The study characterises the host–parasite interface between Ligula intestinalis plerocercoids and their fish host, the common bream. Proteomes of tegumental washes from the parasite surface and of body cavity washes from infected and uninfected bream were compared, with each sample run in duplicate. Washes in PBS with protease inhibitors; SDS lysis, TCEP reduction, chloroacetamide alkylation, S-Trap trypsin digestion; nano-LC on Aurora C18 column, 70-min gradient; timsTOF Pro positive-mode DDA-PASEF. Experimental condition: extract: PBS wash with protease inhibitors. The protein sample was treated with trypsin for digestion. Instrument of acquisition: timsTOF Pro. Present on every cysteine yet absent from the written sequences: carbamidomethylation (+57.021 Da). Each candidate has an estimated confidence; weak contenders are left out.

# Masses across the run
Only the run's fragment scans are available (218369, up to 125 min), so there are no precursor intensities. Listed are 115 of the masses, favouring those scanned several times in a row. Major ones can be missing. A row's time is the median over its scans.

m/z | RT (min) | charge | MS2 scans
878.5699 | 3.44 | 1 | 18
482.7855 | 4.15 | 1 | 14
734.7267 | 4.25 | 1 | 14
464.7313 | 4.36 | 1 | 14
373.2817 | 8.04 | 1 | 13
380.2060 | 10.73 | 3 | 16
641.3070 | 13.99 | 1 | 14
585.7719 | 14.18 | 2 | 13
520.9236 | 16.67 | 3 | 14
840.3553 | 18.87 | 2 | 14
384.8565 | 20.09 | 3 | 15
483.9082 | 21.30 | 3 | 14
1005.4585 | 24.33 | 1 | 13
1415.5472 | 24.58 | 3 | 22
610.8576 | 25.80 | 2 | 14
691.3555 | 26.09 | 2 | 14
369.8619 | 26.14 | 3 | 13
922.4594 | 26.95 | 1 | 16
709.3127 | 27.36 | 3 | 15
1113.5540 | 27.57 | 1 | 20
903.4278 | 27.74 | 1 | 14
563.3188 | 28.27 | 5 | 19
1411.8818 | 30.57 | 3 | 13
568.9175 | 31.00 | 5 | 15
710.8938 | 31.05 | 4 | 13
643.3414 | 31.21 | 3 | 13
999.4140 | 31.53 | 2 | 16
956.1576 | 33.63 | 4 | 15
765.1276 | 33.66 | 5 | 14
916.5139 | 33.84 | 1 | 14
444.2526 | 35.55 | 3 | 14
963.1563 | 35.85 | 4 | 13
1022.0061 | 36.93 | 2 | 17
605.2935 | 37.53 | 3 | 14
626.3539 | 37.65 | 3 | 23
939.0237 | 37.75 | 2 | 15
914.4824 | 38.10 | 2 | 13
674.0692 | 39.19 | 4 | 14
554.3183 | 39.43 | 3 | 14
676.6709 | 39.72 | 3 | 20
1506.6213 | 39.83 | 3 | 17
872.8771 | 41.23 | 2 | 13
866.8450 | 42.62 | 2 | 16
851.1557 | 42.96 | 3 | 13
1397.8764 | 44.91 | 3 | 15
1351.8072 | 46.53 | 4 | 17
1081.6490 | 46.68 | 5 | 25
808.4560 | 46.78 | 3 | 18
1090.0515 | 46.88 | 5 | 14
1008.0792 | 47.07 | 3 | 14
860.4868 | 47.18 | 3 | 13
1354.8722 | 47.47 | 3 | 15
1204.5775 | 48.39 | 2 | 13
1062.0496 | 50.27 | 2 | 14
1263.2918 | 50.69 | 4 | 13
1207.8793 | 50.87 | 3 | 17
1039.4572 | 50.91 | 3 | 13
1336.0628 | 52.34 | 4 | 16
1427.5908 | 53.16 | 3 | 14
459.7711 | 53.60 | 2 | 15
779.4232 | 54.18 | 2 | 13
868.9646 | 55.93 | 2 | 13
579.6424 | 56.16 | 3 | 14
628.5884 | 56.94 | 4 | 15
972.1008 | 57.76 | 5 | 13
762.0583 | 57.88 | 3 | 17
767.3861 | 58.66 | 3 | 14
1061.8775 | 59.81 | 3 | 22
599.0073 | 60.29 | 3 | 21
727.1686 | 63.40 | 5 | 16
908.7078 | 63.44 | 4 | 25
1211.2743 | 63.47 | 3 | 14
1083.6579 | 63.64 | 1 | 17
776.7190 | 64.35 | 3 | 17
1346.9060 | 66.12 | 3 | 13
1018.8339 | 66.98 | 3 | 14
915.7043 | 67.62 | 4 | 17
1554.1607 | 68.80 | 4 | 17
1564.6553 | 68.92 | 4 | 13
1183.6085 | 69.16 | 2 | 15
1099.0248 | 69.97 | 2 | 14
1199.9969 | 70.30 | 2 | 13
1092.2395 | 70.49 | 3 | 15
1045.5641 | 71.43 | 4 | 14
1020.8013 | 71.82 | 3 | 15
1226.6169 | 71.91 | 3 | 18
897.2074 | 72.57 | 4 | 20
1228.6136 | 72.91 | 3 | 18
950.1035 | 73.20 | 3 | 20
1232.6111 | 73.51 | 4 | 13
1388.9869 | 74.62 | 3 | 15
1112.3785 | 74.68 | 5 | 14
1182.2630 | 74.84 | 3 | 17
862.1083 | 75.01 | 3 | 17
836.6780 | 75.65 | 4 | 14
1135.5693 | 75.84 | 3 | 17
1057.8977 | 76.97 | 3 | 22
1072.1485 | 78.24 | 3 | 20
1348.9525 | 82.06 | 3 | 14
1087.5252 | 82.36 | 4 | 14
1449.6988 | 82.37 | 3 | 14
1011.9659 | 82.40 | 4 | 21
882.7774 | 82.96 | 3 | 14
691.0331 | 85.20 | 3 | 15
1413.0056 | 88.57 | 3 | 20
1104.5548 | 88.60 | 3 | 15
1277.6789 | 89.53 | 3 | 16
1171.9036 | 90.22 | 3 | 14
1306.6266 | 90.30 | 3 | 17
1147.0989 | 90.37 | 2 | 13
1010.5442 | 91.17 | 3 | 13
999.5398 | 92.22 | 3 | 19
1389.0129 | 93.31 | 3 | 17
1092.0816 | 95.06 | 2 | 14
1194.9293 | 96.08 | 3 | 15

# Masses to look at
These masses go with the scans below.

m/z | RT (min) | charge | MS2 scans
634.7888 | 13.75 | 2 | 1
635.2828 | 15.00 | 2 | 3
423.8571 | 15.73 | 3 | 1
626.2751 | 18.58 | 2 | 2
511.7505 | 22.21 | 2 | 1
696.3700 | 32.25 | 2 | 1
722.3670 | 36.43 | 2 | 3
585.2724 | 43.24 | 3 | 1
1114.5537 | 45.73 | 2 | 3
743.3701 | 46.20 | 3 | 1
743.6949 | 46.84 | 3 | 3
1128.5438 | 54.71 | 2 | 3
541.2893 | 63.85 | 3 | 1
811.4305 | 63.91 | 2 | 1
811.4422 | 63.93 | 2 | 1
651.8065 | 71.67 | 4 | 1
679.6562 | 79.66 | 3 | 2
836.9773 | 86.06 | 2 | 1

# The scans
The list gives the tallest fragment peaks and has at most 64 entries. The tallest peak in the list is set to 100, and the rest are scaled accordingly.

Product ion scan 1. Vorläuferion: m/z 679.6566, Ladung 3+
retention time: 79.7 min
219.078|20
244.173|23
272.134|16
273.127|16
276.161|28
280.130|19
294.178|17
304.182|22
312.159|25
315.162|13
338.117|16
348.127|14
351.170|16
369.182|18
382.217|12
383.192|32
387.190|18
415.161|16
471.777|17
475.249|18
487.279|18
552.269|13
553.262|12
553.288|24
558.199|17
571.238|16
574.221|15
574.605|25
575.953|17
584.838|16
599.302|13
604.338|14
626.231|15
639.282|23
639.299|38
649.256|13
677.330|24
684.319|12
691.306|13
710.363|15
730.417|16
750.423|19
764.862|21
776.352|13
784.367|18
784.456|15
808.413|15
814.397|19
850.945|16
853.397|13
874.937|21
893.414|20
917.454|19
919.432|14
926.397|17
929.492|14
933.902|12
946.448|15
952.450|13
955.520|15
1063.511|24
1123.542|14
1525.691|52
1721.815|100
Top candidate: VTDPVGDVMSFIHSFEEK - toss-up; else VTDPVGDIVSFMHSFEEK - long shot
Peak assignments (first sequence):
387.190  y3-H2O
552.269  y4
553.262  y9-H2O²⁺
639.299  y5
677.330  y11²⁺
684.319  b7
776.352  y6
1123.542  y9
1525.691  y13
1721.815  y15

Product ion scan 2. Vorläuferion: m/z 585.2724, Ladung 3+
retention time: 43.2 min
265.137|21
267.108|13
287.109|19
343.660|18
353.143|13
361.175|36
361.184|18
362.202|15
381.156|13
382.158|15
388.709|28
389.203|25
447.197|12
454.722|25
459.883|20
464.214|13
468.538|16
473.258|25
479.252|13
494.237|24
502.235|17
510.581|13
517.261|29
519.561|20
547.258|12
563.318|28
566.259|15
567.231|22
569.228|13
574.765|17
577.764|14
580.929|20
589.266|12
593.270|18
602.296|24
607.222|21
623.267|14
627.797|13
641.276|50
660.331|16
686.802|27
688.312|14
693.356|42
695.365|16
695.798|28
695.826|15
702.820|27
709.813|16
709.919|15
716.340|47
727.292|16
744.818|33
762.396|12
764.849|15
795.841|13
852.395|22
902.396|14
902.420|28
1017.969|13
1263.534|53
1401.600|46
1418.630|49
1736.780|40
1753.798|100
Top candidate: KHNHGFMWNEHLGF - near certain
Peak assignments:
361.184  b6²⁺
381.156  internal NEH
473.258  y4
494.237  internal NEHL
517.261  b4
567.231  internal WNEH
602.296  y5
641.276  b10²⁺
709.813  b11²⁺
716.340  y6
744.818  y12²⁺
852.395  b7
902.420  y7
1263.534  b10-H2O
1401.600  b11-NH3
1418.630  b11
1753.798  parent

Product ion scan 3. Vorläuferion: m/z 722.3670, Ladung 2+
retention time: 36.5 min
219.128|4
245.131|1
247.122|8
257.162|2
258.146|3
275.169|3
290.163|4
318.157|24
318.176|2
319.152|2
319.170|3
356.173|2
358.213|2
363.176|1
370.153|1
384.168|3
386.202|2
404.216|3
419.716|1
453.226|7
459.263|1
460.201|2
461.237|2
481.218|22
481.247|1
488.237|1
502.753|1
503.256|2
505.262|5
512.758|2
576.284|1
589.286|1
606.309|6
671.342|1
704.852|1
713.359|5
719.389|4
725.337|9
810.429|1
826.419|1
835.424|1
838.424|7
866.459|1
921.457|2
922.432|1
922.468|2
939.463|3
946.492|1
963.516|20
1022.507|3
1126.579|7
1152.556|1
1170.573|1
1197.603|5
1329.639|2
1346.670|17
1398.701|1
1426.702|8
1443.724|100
Top candidate: no reliable match

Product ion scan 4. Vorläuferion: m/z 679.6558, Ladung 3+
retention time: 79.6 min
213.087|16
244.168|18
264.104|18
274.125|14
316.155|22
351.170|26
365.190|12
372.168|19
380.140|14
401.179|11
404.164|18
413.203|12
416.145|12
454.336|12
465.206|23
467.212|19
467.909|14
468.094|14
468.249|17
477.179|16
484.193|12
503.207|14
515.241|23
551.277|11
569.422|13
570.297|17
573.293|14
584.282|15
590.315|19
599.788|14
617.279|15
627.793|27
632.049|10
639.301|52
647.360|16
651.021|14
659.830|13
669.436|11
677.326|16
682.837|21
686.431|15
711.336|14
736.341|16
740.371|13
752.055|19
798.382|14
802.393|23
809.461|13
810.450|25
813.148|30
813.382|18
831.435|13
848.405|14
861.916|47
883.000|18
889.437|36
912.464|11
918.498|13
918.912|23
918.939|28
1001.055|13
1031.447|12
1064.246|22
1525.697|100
Top candidate: VTDPVGDVMSFIHSFEEK - very likely
Peak assignments:
316.155  b3
372.168  internal HSF
413.203  b4
551.277  b6-H2O
627.793  y10²⁺
639.301  y5
677.326  y11²⁺
889.437  y7
918.939  y16²⁺
1525.697  y13

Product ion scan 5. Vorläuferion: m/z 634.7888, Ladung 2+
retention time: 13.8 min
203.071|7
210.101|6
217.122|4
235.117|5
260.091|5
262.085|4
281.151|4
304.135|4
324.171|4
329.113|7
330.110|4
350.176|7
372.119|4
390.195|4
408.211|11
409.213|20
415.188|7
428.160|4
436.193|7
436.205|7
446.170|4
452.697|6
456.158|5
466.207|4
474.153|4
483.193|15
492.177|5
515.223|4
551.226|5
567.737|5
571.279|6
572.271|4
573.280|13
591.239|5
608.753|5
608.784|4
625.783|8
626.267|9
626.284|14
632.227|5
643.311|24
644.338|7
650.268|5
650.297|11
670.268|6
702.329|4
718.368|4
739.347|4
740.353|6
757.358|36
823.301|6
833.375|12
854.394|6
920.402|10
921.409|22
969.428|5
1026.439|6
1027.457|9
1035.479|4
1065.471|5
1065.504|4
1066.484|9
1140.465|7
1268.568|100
Top candidate: KNGDGFVDSDSK - near certain
Peak assignments:
217.122  y2-NH3
415.188  b4
436.205  y4
551.226  y5
625.783  parent-H2O²⁺
626.284  parent-NH3²⁺
650.297  y6
833.375  b8
854.394  y8
920.402  b9
969.428  y9
1026.439  y10
1140.465  y11
1268.568  parent

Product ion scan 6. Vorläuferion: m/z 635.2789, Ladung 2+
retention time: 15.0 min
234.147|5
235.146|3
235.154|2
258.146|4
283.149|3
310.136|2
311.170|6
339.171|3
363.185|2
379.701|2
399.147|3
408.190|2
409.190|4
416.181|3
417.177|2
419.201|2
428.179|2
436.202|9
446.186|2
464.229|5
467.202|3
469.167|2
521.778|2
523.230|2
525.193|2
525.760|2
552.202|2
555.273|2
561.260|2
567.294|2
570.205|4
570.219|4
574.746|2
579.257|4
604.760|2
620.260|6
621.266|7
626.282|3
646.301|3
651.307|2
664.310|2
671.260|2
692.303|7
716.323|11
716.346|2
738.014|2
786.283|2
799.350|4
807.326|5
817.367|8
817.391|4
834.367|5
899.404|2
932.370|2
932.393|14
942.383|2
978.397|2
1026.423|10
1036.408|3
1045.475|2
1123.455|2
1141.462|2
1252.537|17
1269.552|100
Against scan 5, this peptide measures about 0.98 Da heavier. Shared peaks include scan 5's y4 and y10. Shifted by that mass: scan 5's b8 to 834.367, y11 to 1141.462.
Top candidate: KN(deam)GDGFVDSDSK - likely
Peak assignments:
234.147  y2
399.147  b4-NH3
416.181  b4
436.202  y4
620.260  b6
626.282  parent-H2O²⁺
834.367  b8
1026.423  y10
1036.408  b10
1123.455  b11
1141.462  y11
1269.552  parent

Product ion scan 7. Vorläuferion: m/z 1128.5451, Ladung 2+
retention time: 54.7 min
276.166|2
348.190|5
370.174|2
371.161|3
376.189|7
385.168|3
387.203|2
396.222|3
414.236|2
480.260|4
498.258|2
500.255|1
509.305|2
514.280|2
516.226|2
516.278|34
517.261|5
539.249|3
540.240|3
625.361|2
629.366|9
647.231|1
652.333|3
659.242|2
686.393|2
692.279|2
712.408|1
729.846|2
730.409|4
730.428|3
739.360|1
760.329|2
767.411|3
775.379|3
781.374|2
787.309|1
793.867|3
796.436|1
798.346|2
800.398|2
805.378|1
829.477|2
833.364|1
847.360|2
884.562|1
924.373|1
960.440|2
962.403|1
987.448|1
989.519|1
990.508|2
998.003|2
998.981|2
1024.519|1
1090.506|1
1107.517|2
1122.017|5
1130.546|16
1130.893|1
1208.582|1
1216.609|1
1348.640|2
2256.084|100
Top candidate: (fo)-SFLYIEKDQDCVTLPANSK - very likely
Peak assignments:
348.190  y3
370.174  internal PANS
376.189  b3
396.222  internal LPAN
498.258  y5-H2O
516.278  y5
539.249  b4
629.366  y6
652.333  b5
712.408  y7-H2O
729.846  y13-NH3²⁺
730.409  y7
781.374  b6
793.867  y14-H2O²⁺
805.378  b13-H2O²⁺
829.477  y8
989.519  y9
2256.084  parent

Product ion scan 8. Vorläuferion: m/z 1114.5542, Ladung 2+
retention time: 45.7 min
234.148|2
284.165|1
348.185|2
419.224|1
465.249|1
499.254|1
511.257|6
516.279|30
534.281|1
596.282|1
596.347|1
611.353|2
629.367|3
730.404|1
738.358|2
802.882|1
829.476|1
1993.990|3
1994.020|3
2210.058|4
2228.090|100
Relative to scan 7, this peptide measures about 27.98 Da lighter. The peaks in common include that scan's y5, y6, y7 and y8. Moved by the same mass: that scan's b4 to 511.257.
Top candidate: SFLYIEKDQDCVTLPANSK - near certain
Peak assignments:
234.148  y2
348.185  b3
419.224  y4
499.254  y5-NH3
511.257  b4
516.279  y5
611.353  y6-H2O
629.367  y6
730.404  y7
738.358  y13²⁺
802.882  y14²⁺
829.476  y8
1993.990  y17
2228.090  parent

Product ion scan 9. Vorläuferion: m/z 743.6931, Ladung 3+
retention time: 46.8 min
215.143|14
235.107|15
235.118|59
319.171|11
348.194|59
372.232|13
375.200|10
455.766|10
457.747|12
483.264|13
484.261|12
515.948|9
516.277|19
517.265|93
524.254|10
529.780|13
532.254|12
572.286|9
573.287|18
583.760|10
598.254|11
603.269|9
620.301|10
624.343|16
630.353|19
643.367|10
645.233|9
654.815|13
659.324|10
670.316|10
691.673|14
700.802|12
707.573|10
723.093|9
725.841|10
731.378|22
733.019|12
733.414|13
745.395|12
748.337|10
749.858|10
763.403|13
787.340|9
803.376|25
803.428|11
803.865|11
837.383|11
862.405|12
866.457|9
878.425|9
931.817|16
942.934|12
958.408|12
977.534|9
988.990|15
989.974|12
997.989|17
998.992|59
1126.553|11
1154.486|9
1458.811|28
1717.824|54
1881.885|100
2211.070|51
Top candidate: SFLYIEKDQDCVTLPAN(deam)SK - toss-up
Peak assignments:
235.107  b2
348.194  b3
517.265  y5
620.301  b10²⁺
624.343  b5
630.353  y6
749.858  b12²⁺
803.376  y14²⁺
988.990  y17-H2O²⁺
989.974  b17-NH3²⁺
997.989  y17²⁺
1881.885  y16

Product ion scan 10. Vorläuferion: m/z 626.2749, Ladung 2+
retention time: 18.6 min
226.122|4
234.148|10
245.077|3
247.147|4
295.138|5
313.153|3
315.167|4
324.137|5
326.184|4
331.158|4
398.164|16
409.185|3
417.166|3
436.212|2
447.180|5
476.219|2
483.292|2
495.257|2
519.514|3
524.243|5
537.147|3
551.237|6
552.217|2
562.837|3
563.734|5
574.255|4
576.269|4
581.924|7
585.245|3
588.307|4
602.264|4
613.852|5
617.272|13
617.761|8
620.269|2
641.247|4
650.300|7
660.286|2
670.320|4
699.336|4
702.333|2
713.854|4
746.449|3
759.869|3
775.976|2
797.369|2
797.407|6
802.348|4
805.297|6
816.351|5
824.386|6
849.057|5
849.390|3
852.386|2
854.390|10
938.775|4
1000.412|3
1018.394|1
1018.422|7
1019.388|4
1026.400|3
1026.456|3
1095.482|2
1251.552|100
Against scan 5, this peptide measures about 17.03 Da lighter. The peaks in common include scan 5's y4, y5, y6, y8 and y10. Shifted by that mass: scan 5's b4 to 398.164, b8 to 816.351.
Top candidate: KN(-nh3)GDGFVDSDSK - likely
Peak assignments:
226.122  b2
234.148  y2
331.158  y3-H2O
398.164  b4
417.166  internal VDSD
436.212  y4
476.219  y9-H2O²⁺
551.237  y5
585.245  b6-NH3
602.264  b6
617.272  parent-H2O²⁺
617.761  parent-NH3²⁺
650.300  y6
797.369  y7
816.351  b8
854.390  y8
1000.412  b10-H2O
1018.422  b10
1026.456  y10

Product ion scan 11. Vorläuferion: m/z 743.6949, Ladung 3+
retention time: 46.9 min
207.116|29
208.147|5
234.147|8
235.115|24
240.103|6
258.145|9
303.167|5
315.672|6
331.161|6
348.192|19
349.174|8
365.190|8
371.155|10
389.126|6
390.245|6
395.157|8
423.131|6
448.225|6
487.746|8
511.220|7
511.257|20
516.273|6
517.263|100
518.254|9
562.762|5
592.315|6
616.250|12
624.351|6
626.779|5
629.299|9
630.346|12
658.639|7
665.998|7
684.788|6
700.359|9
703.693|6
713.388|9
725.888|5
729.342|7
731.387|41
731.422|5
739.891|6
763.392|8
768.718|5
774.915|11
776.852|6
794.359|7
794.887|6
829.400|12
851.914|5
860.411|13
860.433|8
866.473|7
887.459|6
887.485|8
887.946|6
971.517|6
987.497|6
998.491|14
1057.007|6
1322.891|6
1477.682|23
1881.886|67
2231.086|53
Against scan 8, this peptide measures about 0.97 Da heavier. Shared peaks include that scan's b3, b4 and y2. Moved by the same mass: scan 8's y6 to 630.346, y7 to 731.387.
Top candidate: SFLYIEKDQDCVTLPAN(deam)SK - very likely
Peak assignments:
207.116  a2
234.147  y2
258.145  internal EK
315.672  y6²⁺
331.161  y3-H2O
348.192  b3
349.174  y3
371.155  internal PAN(deam)S
511.257  b4
517.263  y5
624.351  b5
630.346  y6
713.388  y7-H2O
731.387  y7
794.359  y14-H2O²⁺
998.491  b17²⁺
1881.886  y16

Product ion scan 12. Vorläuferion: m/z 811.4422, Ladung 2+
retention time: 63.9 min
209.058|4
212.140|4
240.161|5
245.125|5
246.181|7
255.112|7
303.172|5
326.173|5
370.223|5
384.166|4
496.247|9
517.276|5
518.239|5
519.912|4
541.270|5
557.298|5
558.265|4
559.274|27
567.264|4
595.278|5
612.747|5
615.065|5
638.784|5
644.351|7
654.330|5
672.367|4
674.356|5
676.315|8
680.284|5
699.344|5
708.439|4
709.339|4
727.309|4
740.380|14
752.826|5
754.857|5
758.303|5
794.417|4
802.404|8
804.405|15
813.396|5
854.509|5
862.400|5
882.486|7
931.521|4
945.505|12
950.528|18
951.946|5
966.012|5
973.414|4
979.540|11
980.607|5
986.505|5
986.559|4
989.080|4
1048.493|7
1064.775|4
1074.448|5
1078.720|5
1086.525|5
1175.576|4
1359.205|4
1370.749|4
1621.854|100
Top candidate: KTDVDIPLPFYWK - very likely
Peak assignments:
212.140  b2-H2O
326.173  internal DIP
496.247  y3
541.270  b5-H2O
559.274  b5
672.367  b6
740.380  y5
804.405  internal PLPFYW
882.486  b8
950.528  y7
979.540  b9

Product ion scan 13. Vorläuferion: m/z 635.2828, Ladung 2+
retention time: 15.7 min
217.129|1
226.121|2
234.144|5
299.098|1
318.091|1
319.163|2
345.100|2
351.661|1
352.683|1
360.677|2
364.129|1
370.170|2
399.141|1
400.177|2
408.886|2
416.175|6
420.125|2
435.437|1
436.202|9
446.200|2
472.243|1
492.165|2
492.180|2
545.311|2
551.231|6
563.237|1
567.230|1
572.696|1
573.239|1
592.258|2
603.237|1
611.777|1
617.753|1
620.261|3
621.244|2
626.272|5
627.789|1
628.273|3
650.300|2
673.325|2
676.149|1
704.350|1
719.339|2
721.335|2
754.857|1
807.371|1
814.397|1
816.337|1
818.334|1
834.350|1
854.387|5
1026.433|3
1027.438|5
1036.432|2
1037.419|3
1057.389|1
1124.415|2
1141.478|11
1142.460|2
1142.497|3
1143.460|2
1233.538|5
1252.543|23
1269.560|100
Compared with scan 5, this peptide measures about 0.99 Da heavier. Recurring here: scan 5's y4, y5, y6, y8 and y10. Moved by the same mass: that scan's b4 to 416.175, b8 to 834.350, y11 to 1141.478.
Top candidate: KN(deam)GDGFVDSDSK - near certain
Peak assignments:
226.121  b2-H2O
234.144  y2
318.091  internal DSD
345.100  internal N(deam)GDG
351.661  b7-NH3²⁺
416.175  b4
436.202  y4
551.231  y5
603.237  b6-NH3
620.261  b6
626.272  parent-H2O²⁺
650.300  y6
719.339  b7
816.337  b8-H2O
834.350  b8
854.387  y8
1026.433  y10
1036.432  b10
1141.478  y11
1269.560  parent

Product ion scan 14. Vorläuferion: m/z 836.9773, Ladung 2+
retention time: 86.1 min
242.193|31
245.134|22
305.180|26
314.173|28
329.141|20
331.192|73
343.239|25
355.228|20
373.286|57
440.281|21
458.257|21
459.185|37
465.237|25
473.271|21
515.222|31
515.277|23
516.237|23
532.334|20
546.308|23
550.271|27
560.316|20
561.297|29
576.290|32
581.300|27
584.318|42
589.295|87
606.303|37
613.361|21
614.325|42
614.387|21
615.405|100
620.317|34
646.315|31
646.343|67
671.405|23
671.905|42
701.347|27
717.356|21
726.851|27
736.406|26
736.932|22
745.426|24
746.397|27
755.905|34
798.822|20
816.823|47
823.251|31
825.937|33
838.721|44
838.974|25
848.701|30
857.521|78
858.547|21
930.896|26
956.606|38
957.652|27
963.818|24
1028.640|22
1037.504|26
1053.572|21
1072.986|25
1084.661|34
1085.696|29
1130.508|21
Top candidate: AIEQFGAVIEELLLK - near certain
Peak assignments:
314.173  b3
373.286  y3
589.295  b5
615.405  y5
646.315  b6
671.405  y12-H2O²⁺
717.356  b7
736.406  y13-NH3²⁺
857.521  y7
956.606  y8
1084.661  y10

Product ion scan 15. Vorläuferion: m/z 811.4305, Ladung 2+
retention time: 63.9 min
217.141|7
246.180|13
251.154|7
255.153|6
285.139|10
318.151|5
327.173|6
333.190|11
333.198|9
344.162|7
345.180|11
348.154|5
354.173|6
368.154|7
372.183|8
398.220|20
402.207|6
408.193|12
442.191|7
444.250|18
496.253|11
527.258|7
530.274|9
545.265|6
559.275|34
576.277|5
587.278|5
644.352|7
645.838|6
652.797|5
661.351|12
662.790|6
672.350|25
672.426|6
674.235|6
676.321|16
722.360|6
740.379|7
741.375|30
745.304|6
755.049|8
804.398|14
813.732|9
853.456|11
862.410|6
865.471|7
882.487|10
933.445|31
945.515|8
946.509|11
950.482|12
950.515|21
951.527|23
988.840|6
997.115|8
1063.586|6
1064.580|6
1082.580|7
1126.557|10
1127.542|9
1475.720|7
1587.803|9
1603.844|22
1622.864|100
Same precursor as scan 12 and at about the same time. Recurring here: that scan's b5, b8, y3, y5 and y7.
Top candidate: KTDVDIPLPFYWK - near certain
Peak assignments:
327.173  b3-H2O
333.190  y2
345.180  b3
408.193  internal PFY
444.250  b4
496.253  y3
559.275  b5
672.350  b6
740.379  y5
853.456  y6
865.471  b8-NH3
882.487  b8
950.515  y7
951.527  y7 13C
1063.586  y8
1064.580  y8 13C

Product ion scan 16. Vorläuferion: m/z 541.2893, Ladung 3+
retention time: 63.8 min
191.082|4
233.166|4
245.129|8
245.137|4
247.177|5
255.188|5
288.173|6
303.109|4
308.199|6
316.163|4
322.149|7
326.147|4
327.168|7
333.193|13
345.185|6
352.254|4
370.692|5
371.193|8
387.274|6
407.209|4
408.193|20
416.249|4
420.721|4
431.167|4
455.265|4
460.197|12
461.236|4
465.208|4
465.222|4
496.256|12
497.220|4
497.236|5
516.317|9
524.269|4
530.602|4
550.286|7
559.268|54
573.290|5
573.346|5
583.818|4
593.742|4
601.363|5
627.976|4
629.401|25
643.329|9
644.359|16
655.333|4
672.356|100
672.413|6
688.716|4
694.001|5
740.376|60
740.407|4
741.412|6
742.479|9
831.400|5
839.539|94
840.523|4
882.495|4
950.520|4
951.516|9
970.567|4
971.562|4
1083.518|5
Same neutral mass as scan 15, at another charge and at about the same time. The peaks in common include scan 15's b5, b6, b8, y2, y3, y5 and y7.
Top candidate: KTDVDIPLPFYWK - near certain
Peak assignments:
245.129  internal PF
308.199  internal PLP
316.163  y2-NH3
327.168  b3-H2O
333.193  y2
370.692  y5²⁺
408.193  internal PFY
455.265  internal PLPF
496.256  y3
497.220  internal FYW
559.268  b5
643.329  y4
644.359  a6
655.333  b6-NH3
672.356  b6
740.376  y5
882.495  b8
950.520  y7

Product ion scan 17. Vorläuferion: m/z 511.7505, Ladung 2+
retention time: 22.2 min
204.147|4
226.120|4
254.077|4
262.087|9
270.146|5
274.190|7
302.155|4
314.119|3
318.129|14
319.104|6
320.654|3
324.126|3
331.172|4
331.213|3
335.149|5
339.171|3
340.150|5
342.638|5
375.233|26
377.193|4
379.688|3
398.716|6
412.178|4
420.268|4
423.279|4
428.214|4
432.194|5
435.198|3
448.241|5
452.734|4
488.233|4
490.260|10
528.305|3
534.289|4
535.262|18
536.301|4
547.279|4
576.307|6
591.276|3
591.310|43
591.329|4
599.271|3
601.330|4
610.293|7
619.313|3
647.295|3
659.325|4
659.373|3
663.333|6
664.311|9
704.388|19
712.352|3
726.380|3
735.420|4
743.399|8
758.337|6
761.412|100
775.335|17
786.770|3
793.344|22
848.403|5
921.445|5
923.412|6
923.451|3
Top candidate: TCGLTDTVR - near certain
Peak assignments:
262.087  b2
274.190  y2
318.129  internal TDT
319.104  b3
375.233  y3
432.194  b4
490.260  y4
591.310  y5
704.388  y6
743.399  y7-H2O
761.412  y7
921.445  y8

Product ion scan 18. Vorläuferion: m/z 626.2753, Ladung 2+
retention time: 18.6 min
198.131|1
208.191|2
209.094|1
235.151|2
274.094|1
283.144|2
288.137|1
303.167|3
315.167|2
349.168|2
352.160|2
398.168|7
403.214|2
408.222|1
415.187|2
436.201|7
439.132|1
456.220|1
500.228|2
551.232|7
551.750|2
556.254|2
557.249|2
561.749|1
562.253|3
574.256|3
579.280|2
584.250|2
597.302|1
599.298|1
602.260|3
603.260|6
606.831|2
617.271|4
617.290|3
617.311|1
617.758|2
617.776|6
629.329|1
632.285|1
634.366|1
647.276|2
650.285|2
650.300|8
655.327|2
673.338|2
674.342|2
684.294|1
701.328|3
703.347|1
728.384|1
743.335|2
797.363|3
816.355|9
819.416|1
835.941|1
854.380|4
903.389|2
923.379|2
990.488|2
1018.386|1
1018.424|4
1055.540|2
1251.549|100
Against scan 5, this peptide measures about 17.03 Da lighter. Shared peaks include scan 5's y4, y5, y6 and y8. Moved by the same mass: that scan's b4 to 398.168, b8 to 816.355, b9 to 903.389.
Top candidate: KN(-nh3)GDGFVDSDSK - likely
Peak assignments:
209.094  b2-NH3
283.144  b3
349.168  y3
398.168  b4
436.201  y4
551.232  y5
584.250  b6-H2O
602.260  b6
617.271  parent-H2O²⁺
617.758  parent-NH3²⁺
632.285  y6-H2O
650.300  y6
684.294  b7-NH3
701.328  b7
797.363  y7
816.355  b8
854.380  y8
903.389  b9
1018.424  b10
1251.549  parent

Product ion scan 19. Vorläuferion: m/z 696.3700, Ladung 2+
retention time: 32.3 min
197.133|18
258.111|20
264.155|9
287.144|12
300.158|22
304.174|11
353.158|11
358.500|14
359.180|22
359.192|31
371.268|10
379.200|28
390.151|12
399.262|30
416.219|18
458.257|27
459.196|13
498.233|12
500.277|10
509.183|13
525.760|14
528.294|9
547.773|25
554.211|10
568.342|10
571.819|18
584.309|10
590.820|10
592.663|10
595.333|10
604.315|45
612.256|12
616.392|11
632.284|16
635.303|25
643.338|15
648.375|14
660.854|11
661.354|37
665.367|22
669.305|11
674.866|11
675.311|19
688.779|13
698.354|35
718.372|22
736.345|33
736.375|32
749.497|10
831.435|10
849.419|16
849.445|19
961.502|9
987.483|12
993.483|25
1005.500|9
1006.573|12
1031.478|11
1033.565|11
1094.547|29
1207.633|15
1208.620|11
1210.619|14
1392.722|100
Top candidate: unknown

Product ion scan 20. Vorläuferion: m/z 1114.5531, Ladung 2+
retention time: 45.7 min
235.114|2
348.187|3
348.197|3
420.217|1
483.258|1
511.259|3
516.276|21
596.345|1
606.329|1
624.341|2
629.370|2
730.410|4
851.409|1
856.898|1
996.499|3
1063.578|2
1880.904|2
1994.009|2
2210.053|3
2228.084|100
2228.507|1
Same precursor as scan 8 and at about the same time. Shared peaks include scan 8's b4, y5, y6, y7 and y17.
Top candidate: SFLYIEKDQDCVTLPANSK - near certain
Peak assignments:
348.187  y3
348.197  b3
483.258  a4
511.259  b4
516.276  y5
596.345  a5
606.329  b5-H2O
624.341  b5
629.370  y6
730.410  y7
856.898  b14²⁺
996.499  b8
1880.904  b16
1994.009  y17
2228.084  parent

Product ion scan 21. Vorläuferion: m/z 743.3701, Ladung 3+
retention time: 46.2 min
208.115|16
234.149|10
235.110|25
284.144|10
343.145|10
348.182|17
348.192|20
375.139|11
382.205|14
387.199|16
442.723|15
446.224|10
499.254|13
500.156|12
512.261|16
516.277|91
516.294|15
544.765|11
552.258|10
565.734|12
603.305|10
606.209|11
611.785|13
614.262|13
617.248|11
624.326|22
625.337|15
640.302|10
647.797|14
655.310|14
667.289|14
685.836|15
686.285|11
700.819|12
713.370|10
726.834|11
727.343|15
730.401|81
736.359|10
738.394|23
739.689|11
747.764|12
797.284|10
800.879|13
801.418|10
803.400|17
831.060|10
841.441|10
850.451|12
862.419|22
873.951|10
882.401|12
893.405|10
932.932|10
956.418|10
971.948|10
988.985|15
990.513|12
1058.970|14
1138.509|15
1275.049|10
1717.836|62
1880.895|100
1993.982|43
Same neutral mass as scan 20, at another charge and at about the same time. Shared peaks include that scan's b3, b16, y5, y7 and y17.
Top candidate: SFLYIEKDQDCVTLPANSK - very likely
Peak assignments:
234.149  y2
235.110  b2
348.192  b3
499.254  y5-NH3
516.277  y5
611.785  b10-NH3²⁺
713.370  y7-NH3
730.401  y7
988.985  b17-H2O²⁺
1717.836  y15
1880.895  b16
1993.982  y17

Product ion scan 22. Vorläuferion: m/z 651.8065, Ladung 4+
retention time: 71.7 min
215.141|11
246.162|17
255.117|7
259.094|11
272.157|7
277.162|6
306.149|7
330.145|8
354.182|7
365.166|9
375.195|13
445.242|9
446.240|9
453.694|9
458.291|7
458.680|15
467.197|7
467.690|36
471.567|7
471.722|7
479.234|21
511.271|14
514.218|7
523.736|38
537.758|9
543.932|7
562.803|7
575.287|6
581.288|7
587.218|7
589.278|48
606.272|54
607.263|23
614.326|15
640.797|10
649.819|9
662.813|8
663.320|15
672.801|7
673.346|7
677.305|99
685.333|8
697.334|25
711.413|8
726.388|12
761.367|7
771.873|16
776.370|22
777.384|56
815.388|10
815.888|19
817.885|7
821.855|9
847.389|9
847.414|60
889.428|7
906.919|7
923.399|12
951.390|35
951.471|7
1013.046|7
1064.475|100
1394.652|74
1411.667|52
Top candidate: HGIHCNMTLLFSFAQAVACAEAR - near certain
Peak assignments:
215.141  internal TL
330.145  y6-H2O²⁺
375.195  y3
446.240  y4
467.197  b8-H2O²⁺
467.690  b8-NH3²⁺
479.234  y9-H2O²⁺
523.736  b9-H2O²⁺
543.932  b14³⁺
589.278  b10²⁺
606.272  y5
640.797  y12²⁺
662.813  b11²⁺
677.305  y6
697.334  b12-H2O²⁺
776.370  y7
815.388  b14²⁺
847.414  y8
923.399  a8
951.390  b8
1064.475  b9
1394.652  b12-NH3
1411.667  b12

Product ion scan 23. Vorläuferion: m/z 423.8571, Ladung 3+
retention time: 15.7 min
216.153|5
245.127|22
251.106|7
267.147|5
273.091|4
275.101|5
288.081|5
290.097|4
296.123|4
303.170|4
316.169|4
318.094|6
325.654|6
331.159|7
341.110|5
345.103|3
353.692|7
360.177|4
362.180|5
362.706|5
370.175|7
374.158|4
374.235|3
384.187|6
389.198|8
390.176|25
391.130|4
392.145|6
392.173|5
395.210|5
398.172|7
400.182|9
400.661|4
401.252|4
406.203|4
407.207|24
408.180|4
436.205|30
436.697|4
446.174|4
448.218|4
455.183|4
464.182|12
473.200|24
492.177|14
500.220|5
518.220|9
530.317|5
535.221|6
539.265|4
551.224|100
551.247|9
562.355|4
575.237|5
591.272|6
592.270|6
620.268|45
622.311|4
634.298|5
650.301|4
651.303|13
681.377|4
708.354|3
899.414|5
Top candidate: KN(deam)GDGFVDSDSK - toss-up
Peak assignments:
290.097  internal SDS
318.094  internal DSD
325.654  y6²⁺
331.159  y3-H2O
345.103  internal N(deam)GDG
398.172  b4-H2O
436.205  y4
473.200  b5
592.270  a6
620.268  b6
650.301  y6

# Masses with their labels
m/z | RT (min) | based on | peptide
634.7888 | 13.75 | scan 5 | KNGDGFVDSDSK
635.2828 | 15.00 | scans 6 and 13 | KN(deam)GDGFVDSDSK
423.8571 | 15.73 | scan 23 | KN(deam)GDGFVDSDSK (only a guess)
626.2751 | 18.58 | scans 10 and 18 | KN(-nh3)GDGFVDSDSK (uncertain)
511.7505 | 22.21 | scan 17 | TCGLTDTVR
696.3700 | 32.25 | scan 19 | unknown
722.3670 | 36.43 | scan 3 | unknown
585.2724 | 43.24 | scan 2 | KHNHGFMWNEHLGF
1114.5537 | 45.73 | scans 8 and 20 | SFLYIEKDQDCVTLPANSK
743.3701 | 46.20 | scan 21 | SFLYIEKDQDCVTLPANSK
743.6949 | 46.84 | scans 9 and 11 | SFLYIEKDQDCVTLPAN(deam)SK
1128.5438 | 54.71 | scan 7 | (fo)-SFLYIEKDQDCVTLPANSK
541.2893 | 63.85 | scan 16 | KTDVDIPLPFYWK
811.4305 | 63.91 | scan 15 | KTDVDIPLPFYWK
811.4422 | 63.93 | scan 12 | KTDVDIPLPFYWK
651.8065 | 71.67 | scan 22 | HGIHCNMTLLFSFAQAVACAEAR
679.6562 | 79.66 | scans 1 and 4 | VTDPVGDVMSFIHSFEEK
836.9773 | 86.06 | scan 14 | AIEQFGAVIEELLLK